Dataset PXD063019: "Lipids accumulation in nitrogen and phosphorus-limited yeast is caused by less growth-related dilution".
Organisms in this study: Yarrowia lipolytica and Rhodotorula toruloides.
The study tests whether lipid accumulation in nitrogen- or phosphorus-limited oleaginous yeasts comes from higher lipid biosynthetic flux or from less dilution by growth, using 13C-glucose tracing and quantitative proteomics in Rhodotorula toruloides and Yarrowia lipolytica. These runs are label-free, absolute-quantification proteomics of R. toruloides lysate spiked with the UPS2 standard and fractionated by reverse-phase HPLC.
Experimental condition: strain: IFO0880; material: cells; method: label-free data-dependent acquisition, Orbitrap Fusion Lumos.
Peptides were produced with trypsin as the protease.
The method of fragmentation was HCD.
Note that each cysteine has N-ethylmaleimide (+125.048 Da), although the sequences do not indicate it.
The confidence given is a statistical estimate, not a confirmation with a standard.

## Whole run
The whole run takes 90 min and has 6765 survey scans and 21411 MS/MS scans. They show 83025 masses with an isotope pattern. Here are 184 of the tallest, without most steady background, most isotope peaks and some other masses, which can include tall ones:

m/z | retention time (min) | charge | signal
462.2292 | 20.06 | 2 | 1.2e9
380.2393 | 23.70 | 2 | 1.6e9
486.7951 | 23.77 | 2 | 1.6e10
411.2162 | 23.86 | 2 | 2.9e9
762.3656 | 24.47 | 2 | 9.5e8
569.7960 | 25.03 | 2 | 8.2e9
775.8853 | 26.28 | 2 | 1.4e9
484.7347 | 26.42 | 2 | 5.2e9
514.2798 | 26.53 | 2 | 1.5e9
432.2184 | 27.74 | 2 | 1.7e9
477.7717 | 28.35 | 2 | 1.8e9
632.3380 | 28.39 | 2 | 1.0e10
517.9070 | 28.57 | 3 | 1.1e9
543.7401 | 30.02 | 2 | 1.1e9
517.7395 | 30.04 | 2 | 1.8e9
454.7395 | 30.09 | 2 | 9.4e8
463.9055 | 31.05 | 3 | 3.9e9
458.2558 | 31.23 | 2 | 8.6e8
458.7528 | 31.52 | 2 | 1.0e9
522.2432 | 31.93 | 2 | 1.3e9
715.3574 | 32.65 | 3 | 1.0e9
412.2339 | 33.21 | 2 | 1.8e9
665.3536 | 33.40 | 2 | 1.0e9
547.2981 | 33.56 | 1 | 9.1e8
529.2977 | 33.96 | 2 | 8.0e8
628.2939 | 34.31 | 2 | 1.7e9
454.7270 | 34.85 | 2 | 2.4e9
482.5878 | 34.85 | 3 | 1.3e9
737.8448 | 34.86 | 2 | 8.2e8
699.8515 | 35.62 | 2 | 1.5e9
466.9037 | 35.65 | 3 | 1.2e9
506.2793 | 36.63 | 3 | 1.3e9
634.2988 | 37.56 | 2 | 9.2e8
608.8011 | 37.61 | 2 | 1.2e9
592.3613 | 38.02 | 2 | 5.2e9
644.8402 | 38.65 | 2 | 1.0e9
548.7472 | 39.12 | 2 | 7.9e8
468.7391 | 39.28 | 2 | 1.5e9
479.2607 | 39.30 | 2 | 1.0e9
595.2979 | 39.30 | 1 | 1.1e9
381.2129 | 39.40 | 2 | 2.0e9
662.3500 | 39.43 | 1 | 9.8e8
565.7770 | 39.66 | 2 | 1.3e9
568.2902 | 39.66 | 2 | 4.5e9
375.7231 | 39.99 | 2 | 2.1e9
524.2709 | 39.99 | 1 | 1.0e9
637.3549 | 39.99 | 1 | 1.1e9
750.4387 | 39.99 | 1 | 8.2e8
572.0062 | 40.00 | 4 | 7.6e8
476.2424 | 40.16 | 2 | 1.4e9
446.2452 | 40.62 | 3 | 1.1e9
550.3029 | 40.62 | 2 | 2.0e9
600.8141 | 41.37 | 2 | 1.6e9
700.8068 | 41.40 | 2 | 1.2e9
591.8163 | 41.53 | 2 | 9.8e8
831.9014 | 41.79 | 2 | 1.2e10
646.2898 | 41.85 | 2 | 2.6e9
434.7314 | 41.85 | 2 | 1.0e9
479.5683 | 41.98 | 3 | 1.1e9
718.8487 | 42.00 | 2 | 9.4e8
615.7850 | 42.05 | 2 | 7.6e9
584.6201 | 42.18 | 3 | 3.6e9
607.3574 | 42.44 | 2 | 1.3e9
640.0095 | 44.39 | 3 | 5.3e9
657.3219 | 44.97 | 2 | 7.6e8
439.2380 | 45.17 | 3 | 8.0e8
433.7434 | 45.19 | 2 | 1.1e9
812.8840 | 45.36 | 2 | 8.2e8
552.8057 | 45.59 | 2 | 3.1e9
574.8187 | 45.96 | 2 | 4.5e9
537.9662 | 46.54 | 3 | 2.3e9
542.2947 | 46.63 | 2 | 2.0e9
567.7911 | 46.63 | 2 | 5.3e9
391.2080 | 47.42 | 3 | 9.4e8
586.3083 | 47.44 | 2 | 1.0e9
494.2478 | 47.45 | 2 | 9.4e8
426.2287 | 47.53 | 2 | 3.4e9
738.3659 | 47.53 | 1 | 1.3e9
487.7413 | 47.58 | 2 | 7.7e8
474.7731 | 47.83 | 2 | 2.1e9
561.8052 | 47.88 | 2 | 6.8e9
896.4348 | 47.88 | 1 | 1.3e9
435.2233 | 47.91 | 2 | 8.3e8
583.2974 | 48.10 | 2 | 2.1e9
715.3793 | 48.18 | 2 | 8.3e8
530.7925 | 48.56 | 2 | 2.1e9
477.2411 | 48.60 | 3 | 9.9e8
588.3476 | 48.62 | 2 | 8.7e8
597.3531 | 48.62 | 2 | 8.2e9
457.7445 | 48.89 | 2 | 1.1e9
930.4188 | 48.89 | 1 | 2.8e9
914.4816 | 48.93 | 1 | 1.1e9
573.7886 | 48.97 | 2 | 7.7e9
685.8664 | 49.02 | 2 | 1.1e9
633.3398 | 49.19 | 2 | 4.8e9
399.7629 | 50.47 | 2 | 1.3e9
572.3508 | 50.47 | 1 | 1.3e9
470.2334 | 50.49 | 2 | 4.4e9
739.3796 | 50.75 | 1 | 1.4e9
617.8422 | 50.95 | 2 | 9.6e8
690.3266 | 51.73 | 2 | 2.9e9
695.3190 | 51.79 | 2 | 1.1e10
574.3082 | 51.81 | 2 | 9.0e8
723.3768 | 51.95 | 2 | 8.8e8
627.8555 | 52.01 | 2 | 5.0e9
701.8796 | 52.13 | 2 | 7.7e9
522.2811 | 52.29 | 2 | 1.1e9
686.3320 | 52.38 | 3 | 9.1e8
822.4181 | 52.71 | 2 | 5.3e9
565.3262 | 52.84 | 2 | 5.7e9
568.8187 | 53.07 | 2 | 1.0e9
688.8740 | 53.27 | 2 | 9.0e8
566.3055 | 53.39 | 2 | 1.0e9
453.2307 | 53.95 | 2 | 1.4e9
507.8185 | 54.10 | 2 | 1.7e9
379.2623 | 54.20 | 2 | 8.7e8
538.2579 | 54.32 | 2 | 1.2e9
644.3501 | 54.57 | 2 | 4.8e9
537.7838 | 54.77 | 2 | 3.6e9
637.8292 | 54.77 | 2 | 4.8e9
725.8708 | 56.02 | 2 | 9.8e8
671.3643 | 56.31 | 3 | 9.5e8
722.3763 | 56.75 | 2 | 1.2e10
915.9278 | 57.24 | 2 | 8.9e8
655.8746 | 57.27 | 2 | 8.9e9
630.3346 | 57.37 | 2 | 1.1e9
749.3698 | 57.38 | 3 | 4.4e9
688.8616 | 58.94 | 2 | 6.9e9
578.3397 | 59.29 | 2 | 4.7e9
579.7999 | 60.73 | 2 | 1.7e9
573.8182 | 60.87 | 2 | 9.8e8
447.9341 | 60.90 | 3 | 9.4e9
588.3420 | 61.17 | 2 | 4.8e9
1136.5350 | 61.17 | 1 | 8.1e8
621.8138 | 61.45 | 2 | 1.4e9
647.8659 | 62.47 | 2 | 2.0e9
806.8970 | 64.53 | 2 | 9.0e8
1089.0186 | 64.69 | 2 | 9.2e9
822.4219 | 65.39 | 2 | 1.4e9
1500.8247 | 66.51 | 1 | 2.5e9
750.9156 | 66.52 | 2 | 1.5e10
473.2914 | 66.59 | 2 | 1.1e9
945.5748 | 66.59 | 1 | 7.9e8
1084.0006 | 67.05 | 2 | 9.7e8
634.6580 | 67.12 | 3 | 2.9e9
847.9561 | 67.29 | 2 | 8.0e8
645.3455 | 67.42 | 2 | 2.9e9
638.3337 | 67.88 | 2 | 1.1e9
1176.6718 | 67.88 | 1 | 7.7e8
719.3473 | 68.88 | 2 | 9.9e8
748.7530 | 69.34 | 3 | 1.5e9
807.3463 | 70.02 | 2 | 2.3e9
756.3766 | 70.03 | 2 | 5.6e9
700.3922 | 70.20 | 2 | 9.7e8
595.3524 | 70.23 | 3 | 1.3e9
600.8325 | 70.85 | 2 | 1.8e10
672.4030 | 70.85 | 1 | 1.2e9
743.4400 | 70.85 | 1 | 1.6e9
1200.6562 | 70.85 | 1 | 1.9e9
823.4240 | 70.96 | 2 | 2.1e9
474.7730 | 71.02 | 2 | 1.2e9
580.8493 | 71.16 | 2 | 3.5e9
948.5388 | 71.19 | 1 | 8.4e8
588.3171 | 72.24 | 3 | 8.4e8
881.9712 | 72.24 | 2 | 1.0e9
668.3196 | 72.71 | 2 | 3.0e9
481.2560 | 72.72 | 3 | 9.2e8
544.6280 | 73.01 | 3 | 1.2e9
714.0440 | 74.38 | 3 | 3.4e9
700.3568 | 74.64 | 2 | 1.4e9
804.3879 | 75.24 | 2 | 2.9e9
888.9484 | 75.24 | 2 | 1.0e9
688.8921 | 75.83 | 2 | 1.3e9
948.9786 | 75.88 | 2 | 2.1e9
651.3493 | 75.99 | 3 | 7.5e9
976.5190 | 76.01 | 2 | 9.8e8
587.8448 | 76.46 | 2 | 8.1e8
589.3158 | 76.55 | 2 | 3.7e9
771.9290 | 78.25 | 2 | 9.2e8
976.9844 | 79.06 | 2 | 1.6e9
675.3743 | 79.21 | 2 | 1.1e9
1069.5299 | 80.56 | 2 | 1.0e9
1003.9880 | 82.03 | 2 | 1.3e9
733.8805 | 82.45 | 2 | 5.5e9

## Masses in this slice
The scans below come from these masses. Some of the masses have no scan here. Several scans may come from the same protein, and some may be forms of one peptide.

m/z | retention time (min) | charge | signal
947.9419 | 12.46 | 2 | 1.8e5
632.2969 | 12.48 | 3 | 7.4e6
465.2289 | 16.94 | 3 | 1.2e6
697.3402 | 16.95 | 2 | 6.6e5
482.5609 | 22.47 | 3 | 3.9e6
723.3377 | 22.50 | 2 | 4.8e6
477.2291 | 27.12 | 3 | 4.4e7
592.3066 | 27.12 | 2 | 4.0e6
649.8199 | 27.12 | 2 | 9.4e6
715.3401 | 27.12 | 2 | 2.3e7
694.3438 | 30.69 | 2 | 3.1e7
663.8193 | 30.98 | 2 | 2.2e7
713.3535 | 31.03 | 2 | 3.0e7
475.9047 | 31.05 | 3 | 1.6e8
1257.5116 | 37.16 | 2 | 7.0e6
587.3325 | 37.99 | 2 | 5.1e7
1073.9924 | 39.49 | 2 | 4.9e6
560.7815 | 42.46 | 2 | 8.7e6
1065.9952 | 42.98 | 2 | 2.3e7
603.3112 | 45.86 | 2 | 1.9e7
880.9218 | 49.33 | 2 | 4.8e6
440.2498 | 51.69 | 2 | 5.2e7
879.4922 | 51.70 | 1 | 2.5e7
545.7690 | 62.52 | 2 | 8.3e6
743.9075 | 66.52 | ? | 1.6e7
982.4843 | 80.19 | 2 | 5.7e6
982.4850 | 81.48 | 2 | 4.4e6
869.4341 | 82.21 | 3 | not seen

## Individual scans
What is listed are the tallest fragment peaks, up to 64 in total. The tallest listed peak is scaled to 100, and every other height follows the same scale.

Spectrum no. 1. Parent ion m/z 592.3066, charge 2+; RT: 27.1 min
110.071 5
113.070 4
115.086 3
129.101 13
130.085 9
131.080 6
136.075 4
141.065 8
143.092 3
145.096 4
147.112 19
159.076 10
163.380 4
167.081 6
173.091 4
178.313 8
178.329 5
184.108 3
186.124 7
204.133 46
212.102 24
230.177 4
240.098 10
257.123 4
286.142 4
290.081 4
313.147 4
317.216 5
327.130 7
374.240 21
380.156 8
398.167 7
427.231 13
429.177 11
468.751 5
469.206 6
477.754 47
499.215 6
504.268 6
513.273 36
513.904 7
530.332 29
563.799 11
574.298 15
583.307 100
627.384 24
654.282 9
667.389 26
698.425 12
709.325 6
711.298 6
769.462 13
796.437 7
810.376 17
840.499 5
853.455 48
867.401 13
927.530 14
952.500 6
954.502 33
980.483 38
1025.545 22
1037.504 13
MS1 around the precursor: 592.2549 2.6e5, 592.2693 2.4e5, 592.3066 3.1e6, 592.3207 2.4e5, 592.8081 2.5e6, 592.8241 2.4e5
Assigned peaks:
m/z 147.112: y1 +K
m/z 204.133: y2 +G
m/z 317.216: y3 +I
m/z 374.240: y4 +G
m/z 530.332: y6 +GV
m/z 667.389: y7 +H
m/z 796.437: y8 +E
m/z 853.455: y9 +G
m/z 427.231: y9++
m/z 954.502: y10 +T
m/z 477.754: y10++
m/z 1025.545: y11 +A
m/z 513.273: y11++
m/z 563.799: y12++ +T
m/z 159.076: b2 +GT
m/z 654.282: b7
m/z 810.376: b9 +GV
m/z 867.401: b10 +G
m/z 980.483: b11 +I
m/z 1037.504: b12 +G
m/z 129.101: y1-H2O
m/z 130.085: y1-NH3
m/z 186.124: y2-H2O
m/z 468.751: y10-H2O++
m/z 504.268: y11-H2O++
m/z 141.065: b2-H2O
m/z 212.102: b3-H2O
m/z 313.147: b4-H2O
m/z 499.215: b6-H2O
m/z 131.080: a2
m/z 583.307: parent-H2O++
m/z 145.096: internal-TA-CO
m/z 173.091: internal-TA
m/z 110.071: imm. H
Proposed peptide: GTATGEHGVGIGK 99%
From: D-lactate dehydrogenase (cytochrome) (AAT19DRAFT_13328, A0A2T0AE67)

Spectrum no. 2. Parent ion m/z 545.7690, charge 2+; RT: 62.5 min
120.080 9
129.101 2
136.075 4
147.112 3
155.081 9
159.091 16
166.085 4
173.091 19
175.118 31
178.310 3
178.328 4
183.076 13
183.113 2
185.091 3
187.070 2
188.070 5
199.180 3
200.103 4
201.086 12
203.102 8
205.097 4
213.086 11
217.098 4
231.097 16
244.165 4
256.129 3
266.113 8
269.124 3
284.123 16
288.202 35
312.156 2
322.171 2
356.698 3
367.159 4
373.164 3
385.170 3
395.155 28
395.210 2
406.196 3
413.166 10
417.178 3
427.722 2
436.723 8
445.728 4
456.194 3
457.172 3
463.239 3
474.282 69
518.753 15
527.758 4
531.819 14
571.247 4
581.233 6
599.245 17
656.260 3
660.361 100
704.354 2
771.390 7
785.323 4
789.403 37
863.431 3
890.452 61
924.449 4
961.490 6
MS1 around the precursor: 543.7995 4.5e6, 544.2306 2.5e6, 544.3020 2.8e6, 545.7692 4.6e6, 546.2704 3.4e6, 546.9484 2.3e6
Assigned peaks:
m/z 175.118: y1 +R
m/z 288.202: y2 +L
m/z 474.282: y3 +W
m/z 660.361: y4 +W
m/z 789.403: y5 +E
m/z 395.210: y5++
m/z 890.452: y6 +T
m/z 445.728: y6++
m/z 961.490: y7 +A
m/z 201.086: b2 +EA
m/z 322.171: y4-NH3++
m/z 771.390: y5-H2O
m/z 436.723: y6-H2O++
m/z 183.076: b2-H2O
m/z 284.123: b3-H2O
m/z 413.166: b4-H2O
m/z 599.245: b5-H2O
m/z 785.323: b6-H2O
m/z 173.091: a2
m/z 203.102: internal-TE-CO
m/z 213.086: internal-TE-H2O
m/z 231.097: internal-TE
m/z 373.164: internal-WW
m/z 417.178: internal-TEW
m/z 159.091: imm. W
Proposed peptide: EATEWWLR 99%
From: BY PROTMAP: gi|472584950|gb|EMS22525.1| peroxisomal membrane protein [Rhodosporidium toruloides NP11] gi|647400914|emb|CDR46769.1| RHTO0S13e01420g1_1 [Rhodosporidium toruloides] (FGENESH: predicted gene_16.115, A0A0K3CQF3)

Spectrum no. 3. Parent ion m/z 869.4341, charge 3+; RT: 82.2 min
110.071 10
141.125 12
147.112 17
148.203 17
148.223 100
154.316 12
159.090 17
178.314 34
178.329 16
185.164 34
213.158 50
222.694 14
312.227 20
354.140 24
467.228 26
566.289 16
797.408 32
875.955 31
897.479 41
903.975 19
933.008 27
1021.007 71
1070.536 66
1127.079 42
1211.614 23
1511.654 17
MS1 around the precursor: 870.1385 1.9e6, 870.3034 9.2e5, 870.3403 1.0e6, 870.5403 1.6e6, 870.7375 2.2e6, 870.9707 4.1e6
Assigned peaks:
m/z 147.112: y1 +K
m/z 1021.007: y18++
m/z 1070.536: y19++ +V
m/z 1127.079: y20++ +L
m/z 797.408: y21+++ +H
m/z 354.140: b3 +DTH
m/z 467.228: b4 +L
m/z 566.289: b5 +V
m/z 110.071: imm. H
m/z 159.090: imm. W
Proposed peptide: DTHLVFSGLVALGSRPEDSEYWK 60%
From: RNA polymerase II subunit A C-terminal domain phosphatase (AAT19DRAFT_14250, A0A2T0AB46), if the peptide is right

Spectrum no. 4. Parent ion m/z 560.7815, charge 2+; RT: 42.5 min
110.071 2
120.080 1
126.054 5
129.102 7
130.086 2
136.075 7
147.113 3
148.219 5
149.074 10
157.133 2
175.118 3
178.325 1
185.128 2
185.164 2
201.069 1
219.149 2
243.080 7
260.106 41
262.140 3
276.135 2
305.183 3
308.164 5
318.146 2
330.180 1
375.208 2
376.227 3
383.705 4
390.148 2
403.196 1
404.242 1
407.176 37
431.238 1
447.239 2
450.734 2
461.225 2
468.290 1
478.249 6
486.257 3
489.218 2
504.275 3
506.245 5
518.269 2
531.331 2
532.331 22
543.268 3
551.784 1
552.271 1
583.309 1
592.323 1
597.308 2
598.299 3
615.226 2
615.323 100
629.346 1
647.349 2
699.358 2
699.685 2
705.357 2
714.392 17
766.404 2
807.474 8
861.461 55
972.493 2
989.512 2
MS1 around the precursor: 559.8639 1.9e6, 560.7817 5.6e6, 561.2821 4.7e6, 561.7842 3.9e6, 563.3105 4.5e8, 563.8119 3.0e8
Assigned peaks:
m/z 175.118: y1 +R
m/z 431.238: y5
m/z 518.269: y6 +S
m/z 615.323: y7 +P
m/z 308.164: y7++
m/z 714.392: y8 +V
m/z 861.461: y9 +F
m/z 989.512: y10 +Q
m/z 260.106: b2 +MQ
m/z 407.176: b3 +F
m/z 506.245: b4 +V
m/z 597.308: y7-H2O
m/z 598.299: y7-NH3
m/z 972.493: y10-NH3
m/z 486.257: y10-H2O++
m/z 243.080: b2-NH3
m/z 390.148: b3-NH3
m/z 489.218: b4-NH3
m/z 478.249: a4
m/z 552.271: parent-NH3++
m/z 276.135: internal-QF
m/z 120.080: imm. F
Proposed peptide: MQFVPSGAGAR 99%
From: RNA binding protein (AAT19DRAFT_9490, A0A2T0A2D0)

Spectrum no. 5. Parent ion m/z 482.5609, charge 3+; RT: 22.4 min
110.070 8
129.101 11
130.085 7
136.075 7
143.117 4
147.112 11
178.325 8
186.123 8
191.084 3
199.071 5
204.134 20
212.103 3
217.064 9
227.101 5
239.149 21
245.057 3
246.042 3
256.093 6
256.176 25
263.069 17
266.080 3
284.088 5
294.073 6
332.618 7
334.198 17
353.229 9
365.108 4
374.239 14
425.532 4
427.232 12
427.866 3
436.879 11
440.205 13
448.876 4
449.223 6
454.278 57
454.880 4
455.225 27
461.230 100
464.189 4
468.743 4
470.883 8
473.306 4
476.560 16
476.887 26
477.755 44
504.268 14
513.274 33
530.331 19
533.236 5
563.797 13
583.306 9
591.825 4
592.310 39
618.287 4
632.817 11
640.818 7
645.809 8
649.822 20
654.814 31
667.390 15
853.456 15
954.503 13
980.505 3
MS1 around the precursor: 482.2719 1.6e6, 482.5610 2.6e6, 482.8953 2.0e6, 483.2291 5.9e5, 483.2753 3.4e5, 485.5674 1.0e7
Relative to scan 1, this peptide measures about 262.06 Da heavier. Shared peaks include that scan's y6, y7, y9, y9++, y10, y10++, y11++ and y12++.
Assigned peaks:
m/z 147.112: y1 +K
m/z 204.134: y2 +G
m/z 374.239: y4 +GI
m/z 473.306: y5 +V
m/z 530.331: y6 +G
m/z 667.390: y7 +H
m/z 334.198: y7++
m/z 853.456: y9 +GE
m/z 427.232: y9++
m/z 954.503: y10 +T
m/z 477.755: y10++
m/z 513.274: y11++ +A
m/z 563.797: y12++ +T
m/z 592.310: y13++ +G
m/z 649.822: y14++ +D
m/z 263.069: b2 +M(+15.99)D
m/z 129.101: y1-H2O
m/z 130.085: y1-NH3
m/z 186.123: y2-H2O
m/z 504.268: y11-H2O++
m/z 583.306: y13-H2O++
m/z 640.818: y14-H2O++
m/z 199.071: b2-CH4SO
m/z 245.057: b2-H2O
m/z 256.093: b3-CH4SO
m/z 461.230: parent-CH4SO+++
m/z 476.560: parent-H2O+++
m/z 476.887: parent-NH3+++
m/z 110.070: imm. H
Proposed peptide: M(+15.99)DGTATGEHGVGIGK 99%
From: D-lactate dehydrogenase (cytochrome) (AAT19DRAFT_13328, A0A2T0AE67)

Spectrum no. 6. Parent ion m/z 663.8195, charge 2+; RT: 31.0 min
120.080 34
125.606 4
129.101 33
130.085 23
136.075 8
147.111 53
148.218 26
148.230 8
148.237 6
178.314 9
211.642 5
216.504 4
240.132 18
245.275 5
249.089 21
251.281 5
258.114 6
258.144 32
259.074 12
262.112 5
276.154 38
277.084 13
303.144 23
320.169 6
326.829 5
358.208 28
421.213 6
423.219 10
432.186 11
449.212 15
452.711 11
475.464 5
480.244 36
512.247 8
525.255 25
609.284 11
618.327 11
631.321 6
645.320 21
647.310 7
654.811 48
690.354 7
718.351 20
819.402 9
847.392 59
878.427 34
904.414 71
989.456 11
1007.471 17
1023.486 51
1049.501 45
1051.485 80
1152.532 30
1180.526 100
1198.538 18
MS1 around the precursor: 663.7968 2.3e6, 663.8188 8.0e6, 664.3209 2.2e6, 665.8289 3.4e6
Assigned peaks:
m/z 147.111: y1 +K
m/z 276.154: y2 +E
m/z 423.219: y3 +F
m/z 480.244: y4 +G
m/z 609.284: y5 +E
m/z 878.427: y8 +PTA
m/z 1007.471: y9 +E
m/z 320.169: b2 +YR
m/z 449.212: b3 +E
m/z 647.310: b5 +PT
m/z 718.351: b6 +A
m/z 847.392: b7 +E
m/z 904.414: b8 +G
m/z 452.711: b8++
m/z 1051.485: b9 +F
m/z 1180.526: b10 +E
m/z 129.101: y1-H2O
m/z 130.085: y1-NH3
m/z 258.144: y2-H2O
m/z 989.456: y9-H2O
m/z 303.144: b2-NH3
m/z 432.186: b3-NH3
m/z 421.213: a3
m/z 690.354: a6
m/z 819.402: a7
m/z 1023.486: a9
m/z 1152.532: a10
m/z 654.811: parent-H2O++
m/z 120.080: imm. F
m/z 136.075: imm. Y
Proposed peptide: YREPTAEGFEK 99%
From: D-lactate dehydrogenase (cytochrome) (AAT19DRAFT_13328, A0A2T0AE67)

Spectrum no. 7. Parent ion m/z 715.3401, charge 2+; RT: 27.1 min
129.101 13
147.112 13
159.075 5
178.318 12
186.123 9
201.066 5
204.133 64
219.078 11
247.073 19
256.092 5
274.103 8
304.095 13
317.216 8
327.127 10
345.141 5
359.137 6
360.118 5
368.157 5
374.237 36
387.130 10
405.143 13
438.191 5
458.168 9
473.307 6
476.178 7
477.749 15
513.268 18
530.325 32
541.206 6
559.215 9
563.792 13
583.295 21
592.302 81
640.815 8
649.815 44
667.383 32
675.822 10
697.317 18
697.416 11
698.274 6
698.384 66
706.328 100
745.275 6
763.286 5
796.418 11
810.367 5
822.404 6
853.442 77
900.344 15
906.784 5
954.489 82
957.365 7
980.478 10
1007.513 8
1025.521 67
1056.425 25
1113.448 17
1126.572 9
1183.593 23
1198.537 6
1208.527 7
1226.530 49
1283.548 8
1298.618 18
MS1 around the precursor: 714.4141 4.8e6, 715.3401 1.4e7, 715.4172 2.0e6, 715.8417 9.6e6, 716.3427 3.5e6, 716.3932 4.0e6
Against scan 5, the neutral mass is about 16.00 Da lighter. The peaks in common include that scan's y7, y9, y10, y10++, y11++, y12++, y13++ and y14++. Shifted by that mass: that scan's b2 to 247.073.
Assigned peaks:
m/z 147.112: y1 +K
m/z 204.133: y2 +G
m/z 317.216: y3 +I
m/z 374.237: y4 +G
m/z 473.307: y5 +V
m/z 530.325: y6 +G
m/z 667.383: y7 +H
m/z 796.418: y8 +E
m/z 853.442: y9 +G
m/z 954.489: y10 +T
m/z 477.749: y10++
m/z 1025.521: y11 +A
m/z 513.268: y11++
m/z 1126.572: y12 +T
m/z 563.792: y12++
m/z 1183.593: y13 +G
m/z 592.302: y13++
m/z 1298.618: y14 +D
m/z 649.815: y14++
m/z 247.073: b2 +MD
m/z 304.095: b3 +G
m/z 405.143: b4 +T
m/z 476.178: b5 +A
m/z 763.286: b8 +TGE
m/z 900.344: b9 +H
m/z 957.365: b10 +G
m/z 1056.425: b11 +V
m/z 1113.448: b12 +G
m/z 1226.530: b13 +I
m/z 1283.548: b14 +G
m/z 129.101: y1-H2O
m/z 186.123: y2-H2O
m/z 1007.513: y11-H2O
m/z 583.295: y13-H2O++
m/z 640.815: y14-H2O++
m/z 387.130: b4-H2O
m/z 458.168: b5-H2O
m/z 559.215: b6-H2O
m/z 745.275: b8-H2O
m/z 1208.527: b13-H2O
m/z 219.078: a2
m/z 1198.537: a13
m/z 706.328: parent-H2O++
m/z 159.075: internal-GT
m/z 256.092: internal-DGT-H2O
m/z 274.103: internal-DGT
Proposed peptide: MDGTATGEHGVGIGK 99%
From: D-lactate dehydrogenase (cytochrome) (AAT19DRAFT_13328, A0A2T0AE67)

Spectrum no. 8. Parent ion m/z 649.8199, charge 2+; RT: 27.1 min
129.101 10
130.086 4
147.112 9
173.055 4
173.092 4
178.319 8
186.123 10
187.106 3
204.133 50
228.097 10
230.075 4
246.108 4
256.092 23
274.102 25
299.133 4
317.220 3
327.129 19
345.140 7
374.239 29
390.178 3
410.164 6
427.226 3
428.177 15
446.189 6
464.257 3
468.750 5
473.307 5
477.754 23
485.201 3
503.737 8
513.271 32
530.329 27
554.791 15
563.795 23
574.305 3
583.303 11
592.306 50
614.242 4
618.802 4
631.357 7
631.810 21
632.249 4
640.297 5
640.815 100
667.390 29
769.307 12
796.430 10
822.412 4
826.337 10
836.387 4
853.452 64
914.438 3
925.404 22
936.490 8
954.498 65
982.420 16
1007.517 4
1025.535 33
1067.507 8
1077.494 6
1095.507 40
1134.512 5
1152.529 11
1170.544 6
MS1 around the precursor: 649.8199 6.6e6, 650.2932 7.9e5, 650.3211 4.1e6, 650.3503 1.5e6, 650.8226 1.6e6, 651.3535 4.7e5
Against scan 1, this peptide measures about 115.03 Da heavier. The two peak together, so the shorter may have broken off the longer in the ion source. The peaks in common include scan 1's y8, y9, y9++, y10, y10++, y11, y11++ and y12++. Moved by the same mass: that scan's b2 to 274.102 (b3 here), b7 to 769.307 (b8 here), b9 to 925.404 (b10 here), b10 to 982.420 (b11 here), b11 to 1095.507 (b12 here).
Assigned peaks:
m/z 147.112: y1 +K
m/z 204.133: y2 +G
m/z 317.220: y3 +I
m/z 374.239: y4 +G
m/z 473.307: y5 +V
m/z 530.329: y6 +G
m/z 667.390: y7 +H
m/z 796.430: y8 +E
m/z 853.452: y9 +G
m/z 427.226: y9++
m/z 954.498: y10 +T
m/z 477.754: y10++
m/z 1025.535: y11 +A
m/z 513.271: y11++
m/z 563.795: y12++ +T
m/z 592.306: y13++ +G
m/z 173.055: b2 +DG
m/z 274.102: b3 +T
m/z 345.140: b4 +A
m/z 446.189: b5 +T
m/z 632.249: b7 +GE
m/z 769.307: b8 +H
m/z 826.337: b9 +G
m/z 925.404: b10 +V
m/z 982.420: b11 +G
m/z 1095.507: b12 +I
m/z 1152.529: b13 +G
m/z 129.101: y1-H2O
m/z 130.086: y1-NH3
m/z 186.123: y2-H2O
m/z 187.106: y2-NH3
m/z 936.490: y10-H2O
m/z 468.750: y10-H2O++
m/z 1007.517: y11-H2O
m/z 554.791: y12-H2O++
m/z 583.303: y13-H2O++
m/z 256.092: b3-H2O
m/z 327.129: b4-H2O
m/z 428.177: b5-H2O
m/z 485.201: b6-H2O
m/z 614.242: b7-H2O
m/z 1077.494: b12-H2O
m/z 1134.512: b13-H2O
m/z 246.108: a3
m/z 1067.507: a12
m/z 640.815: parent-H2O++
m/z 173.092: internal-TA
Proposed peptide: DGTATGEHGVGIGK 99%
From: D-lactate dehydrogenase (cytochrome) (AAT19DRAFT_13328, A0A2T0AE67)

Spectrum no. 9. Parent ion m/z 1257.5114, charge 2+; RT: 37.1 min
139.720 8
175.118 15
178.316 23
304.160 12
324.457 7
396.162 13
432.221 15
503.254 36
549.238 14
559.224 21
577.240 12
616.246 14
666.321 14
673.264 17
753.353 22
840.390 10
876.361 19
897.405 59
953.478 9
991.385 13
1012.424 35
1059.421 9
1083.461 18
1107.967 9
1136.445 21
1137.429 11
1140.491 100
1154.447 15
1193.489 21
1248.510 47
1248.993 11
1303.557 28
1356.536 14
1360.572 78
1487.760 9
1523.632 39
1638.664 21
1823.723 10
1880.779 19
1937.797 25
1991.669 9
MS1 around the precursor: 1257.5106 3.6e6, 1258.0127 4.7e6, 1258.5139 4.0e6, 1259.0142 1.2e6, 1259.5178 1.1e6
Assigned peaks:
m/z 175.118: y1 +R
m/z 304.160: y2 +E
m/z 432.221: y3 +Q
m/z 503.254: y4 +A
m/z 666.321: y5 +Y
m/z 753.353: y6 +S
m/z 840.390: y7 +S
m/z 897.405: y8 +G
m/z 1012.424: y9 +N(+0.98)
m/z 1083.461: y10 +A
m/z 1140.491: y11 +G
m/z 1303.557: y12 +Y
m/z 1360.572: y13 +G
m/z 1523.632: y14 +Y
m/z 1638.664: y15 +D
m/z 1823.723: y17 +GQ
m/z 1880.779: y18 +G
m/z 1937.797: y19 +G
m/z 1107.967: y22++ +GGY
m/z 1136.445: y23++ +G
m/z 1193.489: y25++ +GG
m/z 577.240: b8
m/z 876.361: b12
m/z 991.385: b13 +D
m/z 1154.447: b14 +Y
m/z 396.162: b7-H2O
m/z 559.224: b8-H2O
m/z 616.246: b9-H2O
m/z 673.264: b10-H2O
m/z 1137.429: b14-NH3
m/z 1356.536: b16-H2O
m/z 549.238: a8
m/z 1248.510: parent-H2O++
m/z 1248.993: parent-NH3++
Proposed peptide: AGGGGGGYGGGQDYGYGAN(+0.98)GSSYAQER 99%
From: cAMP-dependent protein kinase (AAT19DRAFT_16605, A0A2T0A3U3)

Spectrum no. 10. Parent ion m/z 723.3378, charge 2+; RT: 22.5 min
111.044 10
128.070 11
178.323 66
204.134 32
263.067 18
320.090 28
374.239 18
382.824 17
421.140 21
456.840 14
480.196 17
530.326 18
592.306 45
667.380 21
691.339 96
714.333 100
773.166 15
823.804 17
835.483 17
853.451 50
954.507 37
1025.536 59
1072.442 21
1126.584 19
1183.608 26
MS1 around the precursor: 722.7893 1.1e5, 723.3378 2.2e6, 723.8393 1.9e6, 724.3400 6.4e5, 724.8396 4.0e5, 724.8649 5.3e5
The same neutral mass as scan 5, at another charge and at about the same time. Recurring here: scan 5's b2, y2, y4, y6, y7, y9, y10 and y13++.
Assigned peaks:
m/z 204.134: y2 +GK
m/z 374.239: y4 +GI
m/z 530.326: y6 +GV
m/z 667.380: y7 +H
m/z 853.451: y9 +GE
m/z 954.507: y10 +T
m/z 1025.536: y11 +A
m/z 1126.584: y12 +T
m/z 1183.608: y13 +G
m/z 592.306: y13++
m/z 263.067: b2 +M(+15.99)D
m/z 320.090: b3 +G
m/z 421.140: b4 +T
m/z 1072.442: b11
m/z 691.339: parent-CH4SO++
m/z 714.333: parent-H2O++
Proposed peptide: M(+15.99)DGTATGEHGVGIGK 99%
From: D-lactate dehydrogenase (cytochrome) (AAT19DRAFT_13328, A0A2T0AE67)

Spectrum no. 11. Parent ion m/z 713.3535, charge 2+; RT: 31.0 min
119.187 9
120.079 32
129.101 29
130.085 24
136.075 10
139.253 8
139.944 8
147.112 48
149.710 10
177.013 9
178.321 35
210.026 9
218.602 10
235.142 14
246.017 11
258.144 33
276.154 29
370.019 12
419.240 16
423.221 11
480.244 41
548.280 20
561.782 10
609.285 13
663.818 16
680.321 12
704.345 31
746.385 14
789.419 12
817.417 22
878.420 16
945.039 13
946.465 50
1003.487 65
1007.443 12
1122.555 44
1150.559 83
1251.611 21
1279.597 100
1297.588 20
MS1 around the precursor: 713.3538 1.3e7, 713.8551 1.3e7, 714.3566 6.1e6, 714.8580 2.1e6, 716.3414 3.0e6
Compared with scan 6, this peptide measures about 99.07 Da heavier. The peaks in common include scan 6's y1, y2, y3, y4, y5 and y8. Shifted by that mass: scan 6's b2 to 419.240 (b3 here), b3 to 548.280 (b4 here), b5 to 746.385 (b6 here), b6 to 817.417 (b7 here), b7 to 946.465 (b8 here).
Assigned peaks:
m/z 147.112: y1 +K
m/z 276.154: y2 +E
m/z 423.221: y3 +F
m/z 480.244: y4 +G
m/z 609.285: y5 +E
m/z 680.321: y6 +A
m/z 878.420: y8 +PT
m/z 663.818: y11++ +YRE
m/z 419.240: b3 +VYR
m/z 548.280: b4 +E
m/z 746.385: b6 +PT
m/z 817.417: b7 +A
m/z 946.465: b8 +E
m/z 1003.487: b9 +G
m/z 1150.559: b10 +F
m/z 1279.597: b11 +E
m/z 129.101: y1-H2O
m/z 130.085: y1-NH3
m/z 258.144: y2-H2O
m/z 235.142: a2
m/z 789.419: a7
m/z 1122.555: a10
m/z 704.345: parent-H2O++
m/z 120.079: imm. F
m/z 136.075: imm. Y
Proposed peptide: VYREPTAEGFEK 99%
From: D-lactate dehydrogenase (cytochrome) (AAT19DRAFT_13328, A0A2T0AE67)

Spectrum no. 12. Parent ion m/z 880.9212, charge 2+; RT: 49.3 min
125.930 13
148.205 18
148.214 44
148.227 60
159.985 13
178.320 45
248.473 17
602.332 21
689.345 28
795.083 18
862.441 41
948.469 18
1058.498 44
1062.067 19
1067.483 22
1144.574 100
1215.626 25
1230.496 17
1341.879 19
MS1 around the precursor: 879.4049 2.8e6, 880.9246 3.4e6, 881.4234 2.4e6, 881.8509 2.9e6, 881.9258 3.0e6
Assigned peaks:
m/z 689.345: y7
m/z 948.469: y10 +AST
m/z 1144.574: y12 +PV
m/z 1215.626: y13 +A
Proposed peptide: GWSTNAPVASTPAMGGTR 60%
From: RNA binding protein (AAT19DRAFT_9490, A0A2T0A2D0), if the peptide is right

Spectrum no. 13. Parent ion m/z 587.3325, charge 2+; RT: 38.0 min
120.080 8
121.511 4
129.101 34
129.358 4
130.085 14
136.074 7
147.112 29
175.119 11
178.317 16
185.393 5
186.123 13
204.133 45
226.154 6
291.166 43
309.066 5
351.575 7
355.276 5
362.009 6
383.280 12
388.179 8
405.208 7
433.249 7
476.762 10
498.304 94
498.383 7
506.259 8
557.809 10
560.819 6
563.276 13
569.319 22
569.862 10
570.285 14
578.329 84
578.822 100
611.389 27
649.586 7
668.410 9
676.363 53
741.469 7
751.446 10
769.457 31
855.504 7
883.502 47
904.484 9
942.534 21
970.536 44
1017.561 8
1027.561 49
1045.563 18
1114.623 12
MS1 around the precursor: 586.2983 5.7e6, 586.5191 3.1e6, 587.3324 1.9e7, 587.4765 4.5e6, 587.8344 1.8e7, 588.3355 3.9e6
Assigned peaks:
m/z 147.112: y1 +K
m/z 204.133: y2 +G
m/z 291.166: y3 +S
m/z 405.208: y4 +N
m/z 506.259: y5 +T
m/z 563.276: y6 +G
m/z 676.363: y7 +I
m/z 904.484: y9 +LD
m/z 1017.561: y10 +L
m/z 383.280: b3 +RLL
m/z 498.304: b4 +D
m/z 611.389: b5 +I
m/z 668.410: b6 +G
m/z 769.457: b7 +T
m/z 883.502: b8 +N
m/z 970.536: b9 +S
m/z 1027.561: b10 +G
m/z 129.101: y1-H2O
m/z 130.085: y1-NH3
m/z 186.123: y2-H2O
m/z 388.179: y4-NH3
m/z 751.446: b7-H2O
m/z 433.249: b8-H2O++
m/z 476.762: b9-H2O++
m/z 355.276: a3
m/z 855.504: a8
m/z 942.534: a9
m/z 578.329: parent-H2O++
m/z 578.822: parent-NH3++
Proposed peptide: RLLDIGTNSGK 99%
From: RNA methyltransferase (FGENESH: predicted gene_5.135, A0A0K3CAE9)

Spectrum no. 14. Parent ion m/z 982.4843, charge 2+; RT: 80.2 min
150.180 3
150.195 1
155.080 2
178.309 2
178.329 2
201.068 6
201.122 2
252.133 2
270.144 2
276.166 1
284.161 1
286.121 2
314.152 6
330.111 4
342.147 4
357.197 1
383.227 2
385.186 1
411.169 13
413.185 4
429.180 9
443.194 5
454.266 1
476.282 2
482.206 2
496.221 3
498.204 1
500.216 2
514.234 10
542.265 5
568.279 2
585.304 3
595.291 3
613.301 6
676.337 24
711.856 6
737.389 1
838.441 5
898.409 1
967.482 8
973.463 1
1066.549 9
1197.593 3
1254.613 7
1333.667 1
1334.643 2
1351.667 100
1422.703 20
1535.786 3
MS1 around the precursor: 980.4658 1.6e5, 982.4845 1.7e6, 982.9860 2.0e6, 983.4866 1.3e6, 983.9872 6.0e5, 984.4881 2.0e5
Assigned peaks:
m/z 276.166: y2 +TR
m/z 476.282: y4 +SI
m/z 737.389: y6 +NF
m/z 838.441: y7 +T
m/z 967.482: y8 +E
m/z 1066.549: y9 +V
m/z 1197.593: y10 +M
m/z 1254.613: y11 +G
m/z 1351.667: y12 +P
m/z 676.337: y12++
m/z 1422.703: y13 +A
m/z 711.856: y13++
m/z 1535.786: y14 +I
m/z 201.122: b2 +VT
m/z 429.180: b3 +C
m/z 542.265: b4 +I
m/z 613.301: b5 +A
m/z 898.409: b8 +PGM
m/z 1333.667: y12-H2O
m/z 1334.643: y12-NH3
m/z 411.169: b3-H2O
m/z 595.291: b5-H2O
m/z 585.304: a5
m/z 155.080: internal-PG
m/z 286.121: internal-PGM
m/z 314.152: internal-CI-CO
m/z 330.111: internal-TC
m/z 342.147: internal-CI
m/z 413.185: internal-CIA
m/z 443.194: internal-TCI
m/z 514.234: internal-TCIA
Proposed peptide: VTCIAPGMVETNFSITR 99%
From: RHTO0S05e06590g1_1 (FGENESH: predicted gene_12.130, A0A061ASV8)

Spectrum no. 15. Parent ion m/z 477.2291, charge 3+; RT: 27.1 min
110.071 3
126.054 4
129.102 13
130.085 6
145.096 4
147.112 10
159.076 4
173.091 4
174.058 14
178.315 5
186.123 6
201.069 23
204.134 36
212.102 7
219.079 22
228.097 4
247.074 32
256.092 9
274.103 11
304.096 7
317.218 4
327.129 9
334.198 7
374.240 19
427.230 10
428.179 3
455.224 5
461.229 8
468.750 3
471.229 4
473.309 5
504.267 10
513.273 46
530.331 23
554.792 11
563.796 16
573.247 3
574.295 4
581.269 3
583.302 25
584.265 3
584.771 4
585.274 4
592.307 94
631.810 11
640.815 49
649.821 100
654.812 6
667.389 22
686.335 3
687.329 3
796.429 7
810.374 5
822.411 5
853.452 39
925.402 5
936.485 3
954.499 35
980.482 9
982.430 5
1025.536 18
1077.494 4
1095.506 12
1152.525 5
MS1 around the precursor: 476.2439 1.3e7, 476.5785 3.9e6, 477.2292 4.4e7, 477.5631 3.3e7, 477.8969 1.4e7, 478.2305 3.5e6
Same neutral mass as scan 7, in a different charge state and at about the same time. Shared peaks include that scan's y8, y9, y10, y11, y11++, y12++, y13++ and y14++.
Assigned peaks:
m/z 147.112: y1 +K
m/z 204.134: y2 +G
m/z 317.218: y3 +I
m/z 374.240: y4 +G
m/z 473.309: y5 +V
m/z 530.331: y6 +G
m/z 667.389: y7 +H
m/z 334.198: y7++
m/z 796.429: y8 +E
m/z 853.452: y9 +G
m/z 427.230: y9++
m/z 954.499: y10 +T
m/z 1025.536: y11 +A
m/z 513.273: y11++
m/z 563.796: y12++ +T
m/z 592.307: y13++ +G
m/z 649.821: y14++ +D
m/z 247.074: b2 +MD
m/z 304.096: b3 +G
m/z 129.102: y1-H2O
m/z 130.085: y1-NH3
m/z 186.123: y2-H2O
m/z 936.485: y10-H2O
m/z 468.750: y10-H2O++
m/z 504.267: y11-H2O++
m/z 554.792: y12-H2O++
m/z 583.302: y13-H2O++
m/z 640.815: y14-H2O++
m/z 219.079: a2
m/z 471.229: parent-H2O+++
m/z 145.096: internal-TA-CO
m/z 159.076: internal-GT
m/z 173.091: internal-TA
m/z 256.092: internal-DGT-H2O
m/z 274.103: internal-DGT
m/z 110.071: imm. H
Proposed peptide: MDGTATGEHGVGIGK 99%
From: D-lactate dehydrogenase (cytochrome) (AAT19DRAFT_13328, A0A2T0AE67)

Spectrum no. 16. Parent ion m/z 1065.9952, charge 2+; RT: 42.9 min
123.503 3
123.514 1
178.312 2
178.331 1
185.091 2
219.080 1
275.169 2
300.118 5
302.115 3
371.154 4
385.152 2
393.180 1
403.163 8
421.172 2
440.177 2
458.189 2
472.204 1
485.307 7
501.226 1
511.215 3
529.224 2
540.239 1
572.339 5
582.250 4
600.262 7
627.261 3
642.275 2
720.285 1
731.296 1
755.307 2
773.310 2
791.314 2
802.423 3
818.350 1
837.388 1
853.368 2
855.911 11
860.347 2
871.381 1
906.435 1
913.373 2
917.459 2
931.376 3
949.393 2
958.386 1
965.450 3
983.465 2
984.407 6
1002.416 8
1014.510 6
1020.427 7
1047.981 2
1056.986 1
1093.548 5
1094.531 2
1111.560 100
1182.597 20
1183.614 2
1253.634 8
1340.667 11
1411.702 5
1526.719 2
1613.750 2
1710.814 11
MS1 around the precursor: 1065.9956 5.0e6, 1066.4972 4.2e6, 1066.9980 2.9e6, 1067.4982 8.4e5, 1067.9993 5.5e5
Assigned peaks:
m/z 275.169: y2 +QK
m/z 485.307: y4 +PL
m/z 572.339: y5 +S
m/z 802.423: y7 +TE
m/z 917.459: y8 +D
m/z 1014.510: y9 +P
m/z 1111.560: y10 +P
m/z 1182.597: y11 +A
m/z 1253.634: y12 +A
m/z 1340.667: y13 +S
m/z 1411.702: y14 +A
m/z 1526.719: y15 +D
m/z 1613.750: y16 +S
m/z 1710.814: y17 +P
m/z 855.911: y17++
m/z 906.435: y18++ +T
m/z 219.080: b2 +MS
m/z 421.172: b4 +TT
m/z 720.285: b7 +PSD
m/z 791.314: b8 +A
m/z 949.393: b10 +SA
m/z 1020.427: b11 +A
m/z 1093.548: y10-H2O
m/z 1094.531: y10-NH3
m/z 302.115: b3-H2O
m/z 403.163: b4-H2O
m/z 773.310: b8-H2O
m/z 860.347: b9-H2O
m/z 931.376: b10-H2O
m/z 1002.416: b11-H2O
m/z 393.180: a4
m/z 1056.986: parent-H2O++
m/z 185.091: internal-PS
m/z 300.118: internal-PSD
m/z 371.154: internal-PSDA
m/z 458.189: internal-PSDAS
m/z 529.224: internal-PSDASA
m/z 627.261: internal-PPDTES
Proposed peptide: MSTTPSDASAAPPDTESPLQK 99%
From: RNA polymerase II subunit A C-terminal domain phosphatase (AAT19DRAFT_14250, A0A2T0AB46)

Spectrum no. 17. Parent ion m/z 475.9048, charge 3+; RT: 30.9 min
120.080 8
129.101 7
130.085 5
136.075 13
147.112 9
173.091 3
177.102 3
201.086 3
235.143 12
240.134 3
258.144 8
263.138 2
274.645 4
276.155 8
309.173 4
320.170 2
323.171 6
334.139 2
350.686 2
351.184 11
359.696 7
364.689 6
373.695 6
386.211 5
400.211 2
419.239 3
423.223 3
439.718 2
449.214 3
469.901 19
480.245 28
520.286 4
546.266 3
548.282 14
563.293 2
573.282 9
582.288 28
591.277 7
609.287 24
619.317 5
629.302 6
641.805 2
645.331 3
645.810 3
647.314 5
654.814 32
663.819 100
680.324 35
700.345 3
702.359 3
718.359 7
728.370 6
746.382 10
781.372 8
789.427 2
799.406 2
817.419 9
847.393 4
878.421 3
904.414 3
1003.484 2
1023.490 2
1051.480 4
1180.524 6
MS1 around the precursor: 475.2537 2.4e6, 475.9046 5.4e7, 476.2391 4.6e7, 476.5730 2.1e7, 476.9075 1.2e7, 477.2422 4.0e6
Same neutral mass as scan 11, at another charge and at about the same time. Shared peaks include scan 11's y1, y2, y3, y4, y5, y6, y8 and y11++.
Assigned peaks:
m/z 147.112: y1 +K
m/z 276.155: y2 +E
m/z 423.223: y3 +F
m/z 480.245: y4 +G
m/z 609.287: y5 +E
m/z 680.324: y6 +A
m/z 781.372: y7 +T
m/z 878.421: y8 +P
m/z 439.718: y8++
m/z 582.288: y10++ +RE
m/z 663.819: y11++ +Y
m/z 263.138: b2 +VY
m/z 419.239: b3 +R
m/z 548.282: b4 +E
m/z 274.645: b4++
m/z 645.331: b5 +P
m/z 323.171: b5++
m/z 746.382: b6 +T
m/z 373.695: b6++
m/z 817.419: b7 +A
m/z 1003.484: b9 +EG
m/z 129.101: y1-H2O
m/z 130.085: y1-NH3
m/z 258.144: y2-H2O
m/z 591.277: y5-H2O
m/z 573.282: y10-H2O++
m/z 654.814: y11-H2O++
m/z 728.370: b6-H2O
m/z 364.689: b6-H2O++
m/z 799.406: b7-H2O
m/z 400.211: b7-H2O++
m/z 235.143: a2
m/z 520.286: a4
m/z 789.427: a7
m/z 469.901: parent-H2O+++
m/z 173.091: internal-TA
m/z 201.086: internal-AE
m/z 320.170: internal-YR
m/z 334.139: internal-EGF
m/z 449.214: internal-YRE
m/z 546.266: internal-YREP
m/z 120.080: imm. F
m/z 136.075: imm. Y
Proposed peptide: VYREPTAEGFEK 99%
From: D-lactate dehydrogenase (cytochrome) (AAT19DRAFT_13328, A0A2T0AE67)

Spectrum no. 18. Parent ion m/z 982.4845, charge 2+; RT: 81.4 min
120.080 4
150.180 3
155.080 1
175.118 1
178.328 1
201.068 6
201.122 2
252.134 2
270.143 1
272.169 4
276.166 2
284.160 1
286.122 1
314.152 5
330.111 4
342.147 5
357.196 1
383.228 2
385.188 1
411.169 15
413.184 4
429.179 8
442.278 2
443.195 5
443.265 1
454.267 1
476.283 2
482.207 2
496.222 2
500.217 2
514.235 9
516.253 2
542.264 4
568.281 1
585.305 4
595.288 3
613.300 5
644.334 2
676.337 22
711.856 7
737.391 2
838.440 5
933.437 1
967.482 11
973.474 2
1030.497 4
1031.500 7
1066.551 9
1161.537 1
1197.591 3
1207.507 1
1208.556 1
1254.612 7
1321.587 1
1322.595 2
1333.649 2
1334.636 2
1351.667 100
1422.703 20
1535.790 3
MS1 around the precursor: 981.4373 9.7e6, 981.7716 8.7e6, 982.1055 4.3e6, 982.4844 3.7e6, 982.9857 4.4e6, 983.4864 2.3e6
Same precursor as scan 14. The peaks in common include that scan's y9, y10, y11, y12, y12++, y13, y13++ and y14.
Assigned peaks:
m/z 175.118: y1 +R
m/z 276.166: y2 +T
m/z 476.283: y4 +SI
m/z 737.391: y6 +NF
m/z 838.440: y7 +T
m/z 967.482: y8 +E
m/z 1066.551: y9 +V
m/z 1197.591: y10 +M
m/z 1254.612: y11 +G
m/z 1351.667: y12 +P
m/z 676.337: y12++
m/z 1422.703: y13 +A
m/z 711.856: y13++
m/z 1535.790: y14 +I
m/z 201.122: b2 +VT
m/z 429.179: b3 +C
m/z 542.264: b4 +I
m/z 613.300: b5 +A
m/z 1333.649: y12-H2O
m/z 1334.636: y12-NH3
m/z 411.169: b3-H2O
m/z 595.288: b5-H2O
m/z 585.305: a5
m/z 973.474: parent-H2O++
m/z 155.080: internal-PG
m/z 286.122: internal-PGM
m/z 314.152: internal-CI-CO
m/z 330.111: internal-TC
m/z 342.147: internal-CI
m/z 385.188: internal-PGMV
m/z 413.184: internal-CIA
m/z 443.195: internal-TCI
m/z 514.235: internal-TCIA
m/z 120.080: imm. F
Proposed peptide: VTCIAPGMVETNFSITR 99%
From: RHTO0S05e06590g1_1 (FGENESH: predicted gene_12.130, A0A061ASV8)

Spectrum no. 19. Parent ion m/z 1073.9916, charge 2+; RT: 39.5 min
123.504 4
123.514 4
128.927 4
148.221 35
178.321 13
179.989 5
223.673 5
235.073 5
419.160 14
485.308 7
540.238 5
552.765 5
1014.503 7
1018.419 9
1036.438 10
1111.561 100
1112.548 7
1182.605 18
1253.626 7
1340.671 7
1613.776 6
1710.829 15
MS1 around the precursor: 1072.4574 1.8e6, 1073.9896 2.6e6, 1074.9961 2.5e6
Against scan 16, this peptide measures about 15.99 Da heavier. Recurring here: that scan's y4, y9, y10, y11, y12, y13, y16 and y17. Moved by the same mass: scan 16's b2 to 235.073, b11 to 1036.438.
Assigned peaks:
m/z 485.308: y4
m/z 1014.503: y9
m/z 1111.561: y10 +P
m/z 1182.605: y11 +A
m/z 1253.626: y12 +A
m/z 1340.671: y13 +S
m/z 1613.776: y16 +SDA
m/z 1710.829: y17 +P
m/z 235.073: b2 +M(+15.99)S
m/z 1036.438: b11
m/z 419.160: b4-H2O
m/z 1018.419: b11-H2O
Proposed peptide: M(+15.99)STTPSDASAAPPDTESPLQK 90%
From: RNA polymerase II subunit A C-terminal domain phosphatase (AAT19DRAFT_14250, A0A2T0AB46)

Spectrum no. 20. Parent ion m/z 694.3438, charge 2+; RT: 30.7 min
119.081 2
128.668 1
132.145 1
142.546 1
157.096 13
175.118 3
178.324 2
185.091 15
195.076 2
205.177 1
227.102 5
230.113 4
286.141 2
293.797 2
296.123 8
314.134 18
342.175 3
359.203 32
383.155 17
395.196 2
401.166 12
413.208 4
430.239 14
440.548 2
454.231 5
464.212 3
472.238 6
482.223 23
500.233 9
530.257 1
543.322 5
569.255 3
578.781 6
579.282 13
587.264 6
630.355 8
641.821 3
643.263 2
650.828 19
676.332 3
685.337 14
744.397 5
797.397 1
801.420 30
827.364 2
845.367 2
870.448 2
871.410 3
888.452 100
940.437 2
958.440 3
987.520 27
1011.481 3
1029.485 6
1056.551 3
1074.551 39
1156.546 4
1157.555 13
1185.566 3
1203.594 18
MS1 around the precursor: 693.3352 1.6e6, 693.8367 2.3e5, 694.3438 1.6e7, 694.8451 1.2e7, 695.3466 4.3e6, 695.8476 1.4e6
Assigned peaks:
m/z 175.118: y1 +R
m/z 359.203: y3 +PS
m/z 430.239: y4 +A
m/z 543.322: y5 +L
m/z 630.355: y6 +S
m/z 744.397: y7 +N
m/z 801.420: y8 +G
m/z 888.452: y9 +S
m/z 987.520: y10 +V
m/z 1074.551: y11 +S
m/z 1203.594: y12 +E
m/z 650.828: y13++ +P
m/z 185.091: b2 +SP
m/z 314.134: b3 +E
m/z 401.166: b4 +S
m/z 500.233: b5 +V
m/z 587.264: b6 +S
m/z 845.367: b9 +GNS
m/z 958.440: b10 +L
m/z 1029.485: b11 +A
m/z 342.175: y3-NH3
m/z 413.208: y4-NH3
m/z 870.448: y9-H2O
m/z 641.821: y13-H2O++
m/z 296.123: b3-H2O
m/z 383.155: b4-H2O
m/z 482.223: b5-H2O
m/z 569.255: b6-H2O
m/z 940.437: b10-H2O
m/z 1011.481: b11-H2O
m/z 157.096: a2
m/z 286.141: a3
m/z 472.238: a5
m/z 685.337: parent-H2O++
m/z 227.102: internal-PE
Proposed peptide: SPESVSGNSLAPSR 99%
From: Conserved oligomeric Golgi complex subunit 1 (FGENESH: predicted gene_7.288, A0A0K3CHF3)

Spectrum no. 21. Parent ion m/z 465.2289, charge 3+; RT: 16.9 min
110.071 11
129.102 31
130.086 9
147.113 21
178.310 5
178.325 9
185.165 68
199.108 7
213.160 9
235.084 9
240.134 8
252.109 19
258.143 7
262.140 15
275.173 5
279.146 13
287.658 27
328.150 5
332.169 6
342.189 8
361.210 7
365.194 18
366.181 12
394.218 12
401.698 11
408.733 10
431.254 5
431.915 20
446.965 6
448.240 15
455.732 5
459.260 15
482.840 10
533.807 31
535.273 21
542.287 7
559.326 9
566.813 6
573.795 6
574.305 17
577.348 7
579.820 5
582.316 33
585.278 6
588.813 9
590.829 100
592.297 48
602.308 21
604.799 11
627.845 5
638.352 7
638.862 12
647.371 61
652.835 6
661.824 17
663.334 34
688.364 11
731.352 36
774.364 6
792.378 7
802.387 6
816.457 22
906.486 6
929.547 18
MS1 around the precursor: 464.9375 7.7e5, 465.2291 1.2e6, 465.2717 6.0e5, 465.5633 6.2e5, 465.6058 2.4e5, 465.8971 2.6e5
Assigned peaks:
m/z 147.113: y1 +K
m/z 262.140: y2 +D
m/z 361.210: y3 +V
m/z 448.240: y4 +S
m/z 535.273: y5 +S
m/z 592.297: y6 +G
m/z 663.334: y7 +A
m/z 332.169: y7++
m/z 792.378: y8 +E
m/z 604.799: y11++ +RPY
m/z 661.824: y12++ +N
m/z 342.189: b3 +ANR
m/z 602.308: b5 +PY
m/z 731.352: b6 +E
m/z 366.181: b6++
m/z 802.387: b7 +A
m/z 401.698: b7++
m/z 129.102: y1-H2O
m/z 130.086: y1-NH3
m/z 774.364: y8-H2O
m/z 585.278: b5-NH3
Proposed peptide: ANRPYEAGSSVDK 99%
From: RNA binding protein (AAT19DRAFT_9490, A0A2T0A2D0)

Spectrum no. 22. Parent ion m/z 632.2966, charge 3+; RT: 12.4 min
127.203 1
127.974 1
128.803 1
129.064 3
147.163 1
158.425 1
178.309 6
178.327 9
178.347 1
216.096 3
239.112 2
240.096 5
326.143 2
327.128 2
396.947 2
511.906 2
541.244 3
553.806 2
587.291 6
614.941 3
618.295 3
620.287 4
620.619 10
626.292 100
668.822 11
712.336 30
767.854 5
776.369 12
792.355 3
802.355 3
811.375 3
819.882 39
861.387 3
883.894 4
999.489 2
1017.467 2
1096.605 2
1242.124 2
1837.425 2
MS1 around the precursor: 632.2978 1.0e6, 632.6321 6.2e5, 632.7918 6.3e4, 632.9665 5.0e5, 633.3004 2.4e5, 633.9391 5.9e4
Assigned peaks:
m/z 618.295: y5
m/z 792.355: y7 +SS
m/z 1017.467: y9 +PQ
m/z 587.291: y10++ +R
m/z 668.822: y11++ +Y
m/z 712.336: y12++ +S
m/z 776.369: y13++ +Q
m/z 819.882: y14++ +S
m/z 767.854: y13-NH3++
m/z 811.375: y14-NH3++
m/z 239.112: b2-H2O
m/z 240.096: b2-NH3
m/z 326.143: b3-H2O
m/z 327.128: b3-NH3
m/z 541.244: b5-H2O
m/z 861.387: b7-NH3
m/z 626.292: parent-H2O+++
m/z 216.096: internal-QS
Proposed peptide: QQSQSYRPQSSNSQNR 99%
From: cAMP-dependent protein kinase (AAT19DRAFT_16605, A0A2T0A3U3)

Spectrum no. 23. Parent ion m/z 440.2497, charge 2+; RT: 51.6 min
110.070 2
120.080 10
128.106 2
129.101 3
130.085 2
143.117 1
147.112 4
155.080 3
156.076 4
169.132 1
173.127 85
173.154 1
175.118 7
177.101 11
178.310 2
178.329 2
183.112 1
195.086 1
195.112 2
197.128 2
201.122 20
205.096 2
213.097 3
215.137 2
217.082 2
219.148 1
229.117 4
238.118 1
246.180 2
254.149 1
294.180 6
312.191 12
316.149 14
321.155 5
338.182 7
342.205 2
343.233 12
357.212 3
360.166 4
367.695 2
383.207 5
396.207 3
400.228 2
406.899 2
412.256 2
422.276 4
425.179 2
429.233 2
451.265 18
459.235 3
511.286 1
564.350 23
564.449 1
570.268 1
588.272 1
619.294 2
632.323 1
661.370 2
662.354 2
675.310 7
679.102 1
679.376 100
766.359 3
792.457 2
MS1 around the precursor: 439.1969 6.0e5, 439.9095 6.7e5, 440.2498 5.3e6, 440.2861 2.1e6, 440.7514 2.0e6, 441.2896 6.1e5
Assigned peaks:
m/z 175.118: y1 +R
m/z 338.182: y2 +Y
m/z 451.265: y3 +I
m/z 564.350: y4 +I
m/z 679.376: y5 +D
m/z 792.457: y6 +L
m/z 201.122: b2 +SL
m/z 316.149: b3 +D
m/z 429.233: b4 +I
m/z 321.155: y2-NH3
m/z 661.370: y5-H2O
m/z 662.354: y5-NH3
m/z 183.112: b2-H2O
m/z 173.127: a2
m/z 229.117: internal-LD
Proposed peptide: SLDIIYR 99%
From: cAMP-dependent protein kinase (AAT19DRAFT_16605, A0A2T0A3U3)

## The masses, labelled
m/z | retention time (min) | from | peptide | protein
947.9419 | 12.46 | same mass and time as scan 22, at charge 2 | QQSQSYRPQSSNSQNR | cAMP-dependent protein kinase (A0A2T0A3U3)
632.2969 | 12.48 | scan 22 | QQSQSYRPQSSNSQNR | cAMP-dependent protein kinase (A0A2T0A3U3)
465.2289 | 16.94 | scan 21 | ANRPYEAGSSVDK | RNA binding protein (A0A2T0A2D0)
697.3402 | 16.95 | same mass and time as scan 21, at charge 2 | ANRPYEAGSSVDK | RNA binding protein (A0A2T0A2D0)
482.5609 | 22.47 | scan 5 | M(+15.99)DGTATGEHGVGIGK | D-lactate dehydrogenase (cytochrome) (A0A2T0AE67)
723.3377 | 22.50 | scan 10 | M(+15.99)DGTATGEHGVGIGK | D-lactate dehydrogenase (cytochrome) (A0A2T0AE67)
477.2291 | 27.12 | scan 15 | MDGTATGEHGVGIGK | D-lactate dehydrogenase (cytochrome) (A0A2T0AE67)
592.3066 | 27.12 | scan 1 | GTATGEHGVGIGK | D-lactate dehydrogenase (cytochrome) (A0A2T0AE67)
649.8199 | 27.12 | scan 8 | DGTATGEHGVGIGK | D-lactate dehydrogenase (cytochrome) (A0A2T0AE67)
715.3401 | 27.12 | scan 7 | MDGTATGEHGVGIGK | D-lactate dehydrogenase (cytochrome) (A0A2T0AE67)
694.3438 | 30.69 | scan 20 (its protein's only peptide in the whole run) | SPESVSGNSLAPSR | Conserved oligomeric Golgi complex subunit 1 (A0A0K3CHF3) (rests on one peptide)
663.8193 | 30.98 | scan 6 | YREPTAEGFEK | D-lactate dehydrogenase (cytochrome) (A0A2T0AE67)
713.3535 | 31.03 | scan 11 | VYREPTAEGFEK | D-lactate dehydrogenase (cytochrome) (A0A2T0AE67)
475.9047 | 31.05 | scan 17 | VYREPTAEGFEK | D-lactate dehydrogenase (cytochrome) (A0A2T0AE67)
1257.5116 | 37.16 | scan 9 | AGGGGGGYGGGQDYGYGAN(+0.98)GSSYAQER | cAMP-dependent protein kinase (A0A2T0A3U3)
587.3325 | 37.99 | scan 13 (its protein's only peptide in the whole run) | RLLDIGTNSGK | RNA methyltransferase (A0A0K3CAE9) (rests on one peptide)
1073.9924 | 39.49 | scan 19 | M(+15.99)STTPSDASAAPPDTESPLQK | RNA polymerase II subunit A C-terminal domain phosphatase (A0A2T0AB46)
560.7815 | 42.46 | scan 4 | MQFVPSGAGAR | RNA binding protein (A0A2T0A2D0)
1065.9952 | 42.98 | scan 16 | MSTTPSDASAAPPDTESPLQK | RNA polymerase II subunit A C-terminal domain phosphatase (A0A2T0AB46)
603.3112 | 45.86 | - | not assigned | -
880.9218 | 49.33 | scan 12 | GWSTNAPVASTPAMGGTR (uncertain) | RNA binding protein (A0A2T0A2D0), if the peptide is right
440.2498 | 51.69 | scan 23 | SLDIIYR | cAMP-dependent protein kinase (A0A2T0A3U3)
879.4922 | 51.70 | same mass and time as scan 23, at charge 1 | SLDIIYR | cAMP-dependent protein kinase (A0A2T0A3U3)
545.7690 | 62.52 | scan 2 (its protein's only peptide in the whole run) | EATEWWLR | BY PROTMAP: gi|472584950|gb|EMS22525.1| peroxisomal membrane protein [Rhodosporidium toruloides NP11] gi|647400914|emb|CDR46769.1| RHTO0S13e01420g1_1 [Rhodosporidium toruloides] (A0A0K3CQF3) (rests on one peptide)
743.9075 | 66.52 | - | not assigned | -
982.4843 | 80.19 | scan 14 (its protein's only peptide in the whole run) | VTCIAPGMVETNFSITR | RHTO0S05e06590g1_1 (A0A061ASV8) (rests on one peptide)
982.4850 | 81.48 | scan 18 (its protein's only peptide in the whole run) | VTCIAPGMVETNFSITR | RHTO0S05e06590g1_1 (A0A061ASV8) (rests on one peptide)
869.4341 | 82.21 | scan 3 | DTHLVFSGLVALGSRPEDSEYWK (uncertain) | RNA polymerase II subunit A C-terminal domain phosphatase (A0A2T0AB46), if the peptide is right

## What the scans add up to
- Scans 1, 5, 6, 7, 8, 10, 11, 15 and 17: 5 peptides of D-lactate dehydrogenase (cytochrome) (AAT19DRAFT_13328, A0A2T0AE67). These scans cover residues 91-102 and 535-549 of its 593 residues.
- Scans 4 and 21: 2 peptides of RNA binding protein (AAT19DRAFT_9490, A0A2T0A2D0). These scans cover residues 396-406 and 442-454 of its 788 residues. Scan 12 may belong here too.
- Scans 9, 22 and 23: 3 peptides of cAMP-dependent protein kinase (AAT19DRAFT_16605, A0A2T0A3U3). These scans cover residues 86-128 and 363-369 of its 559 residues.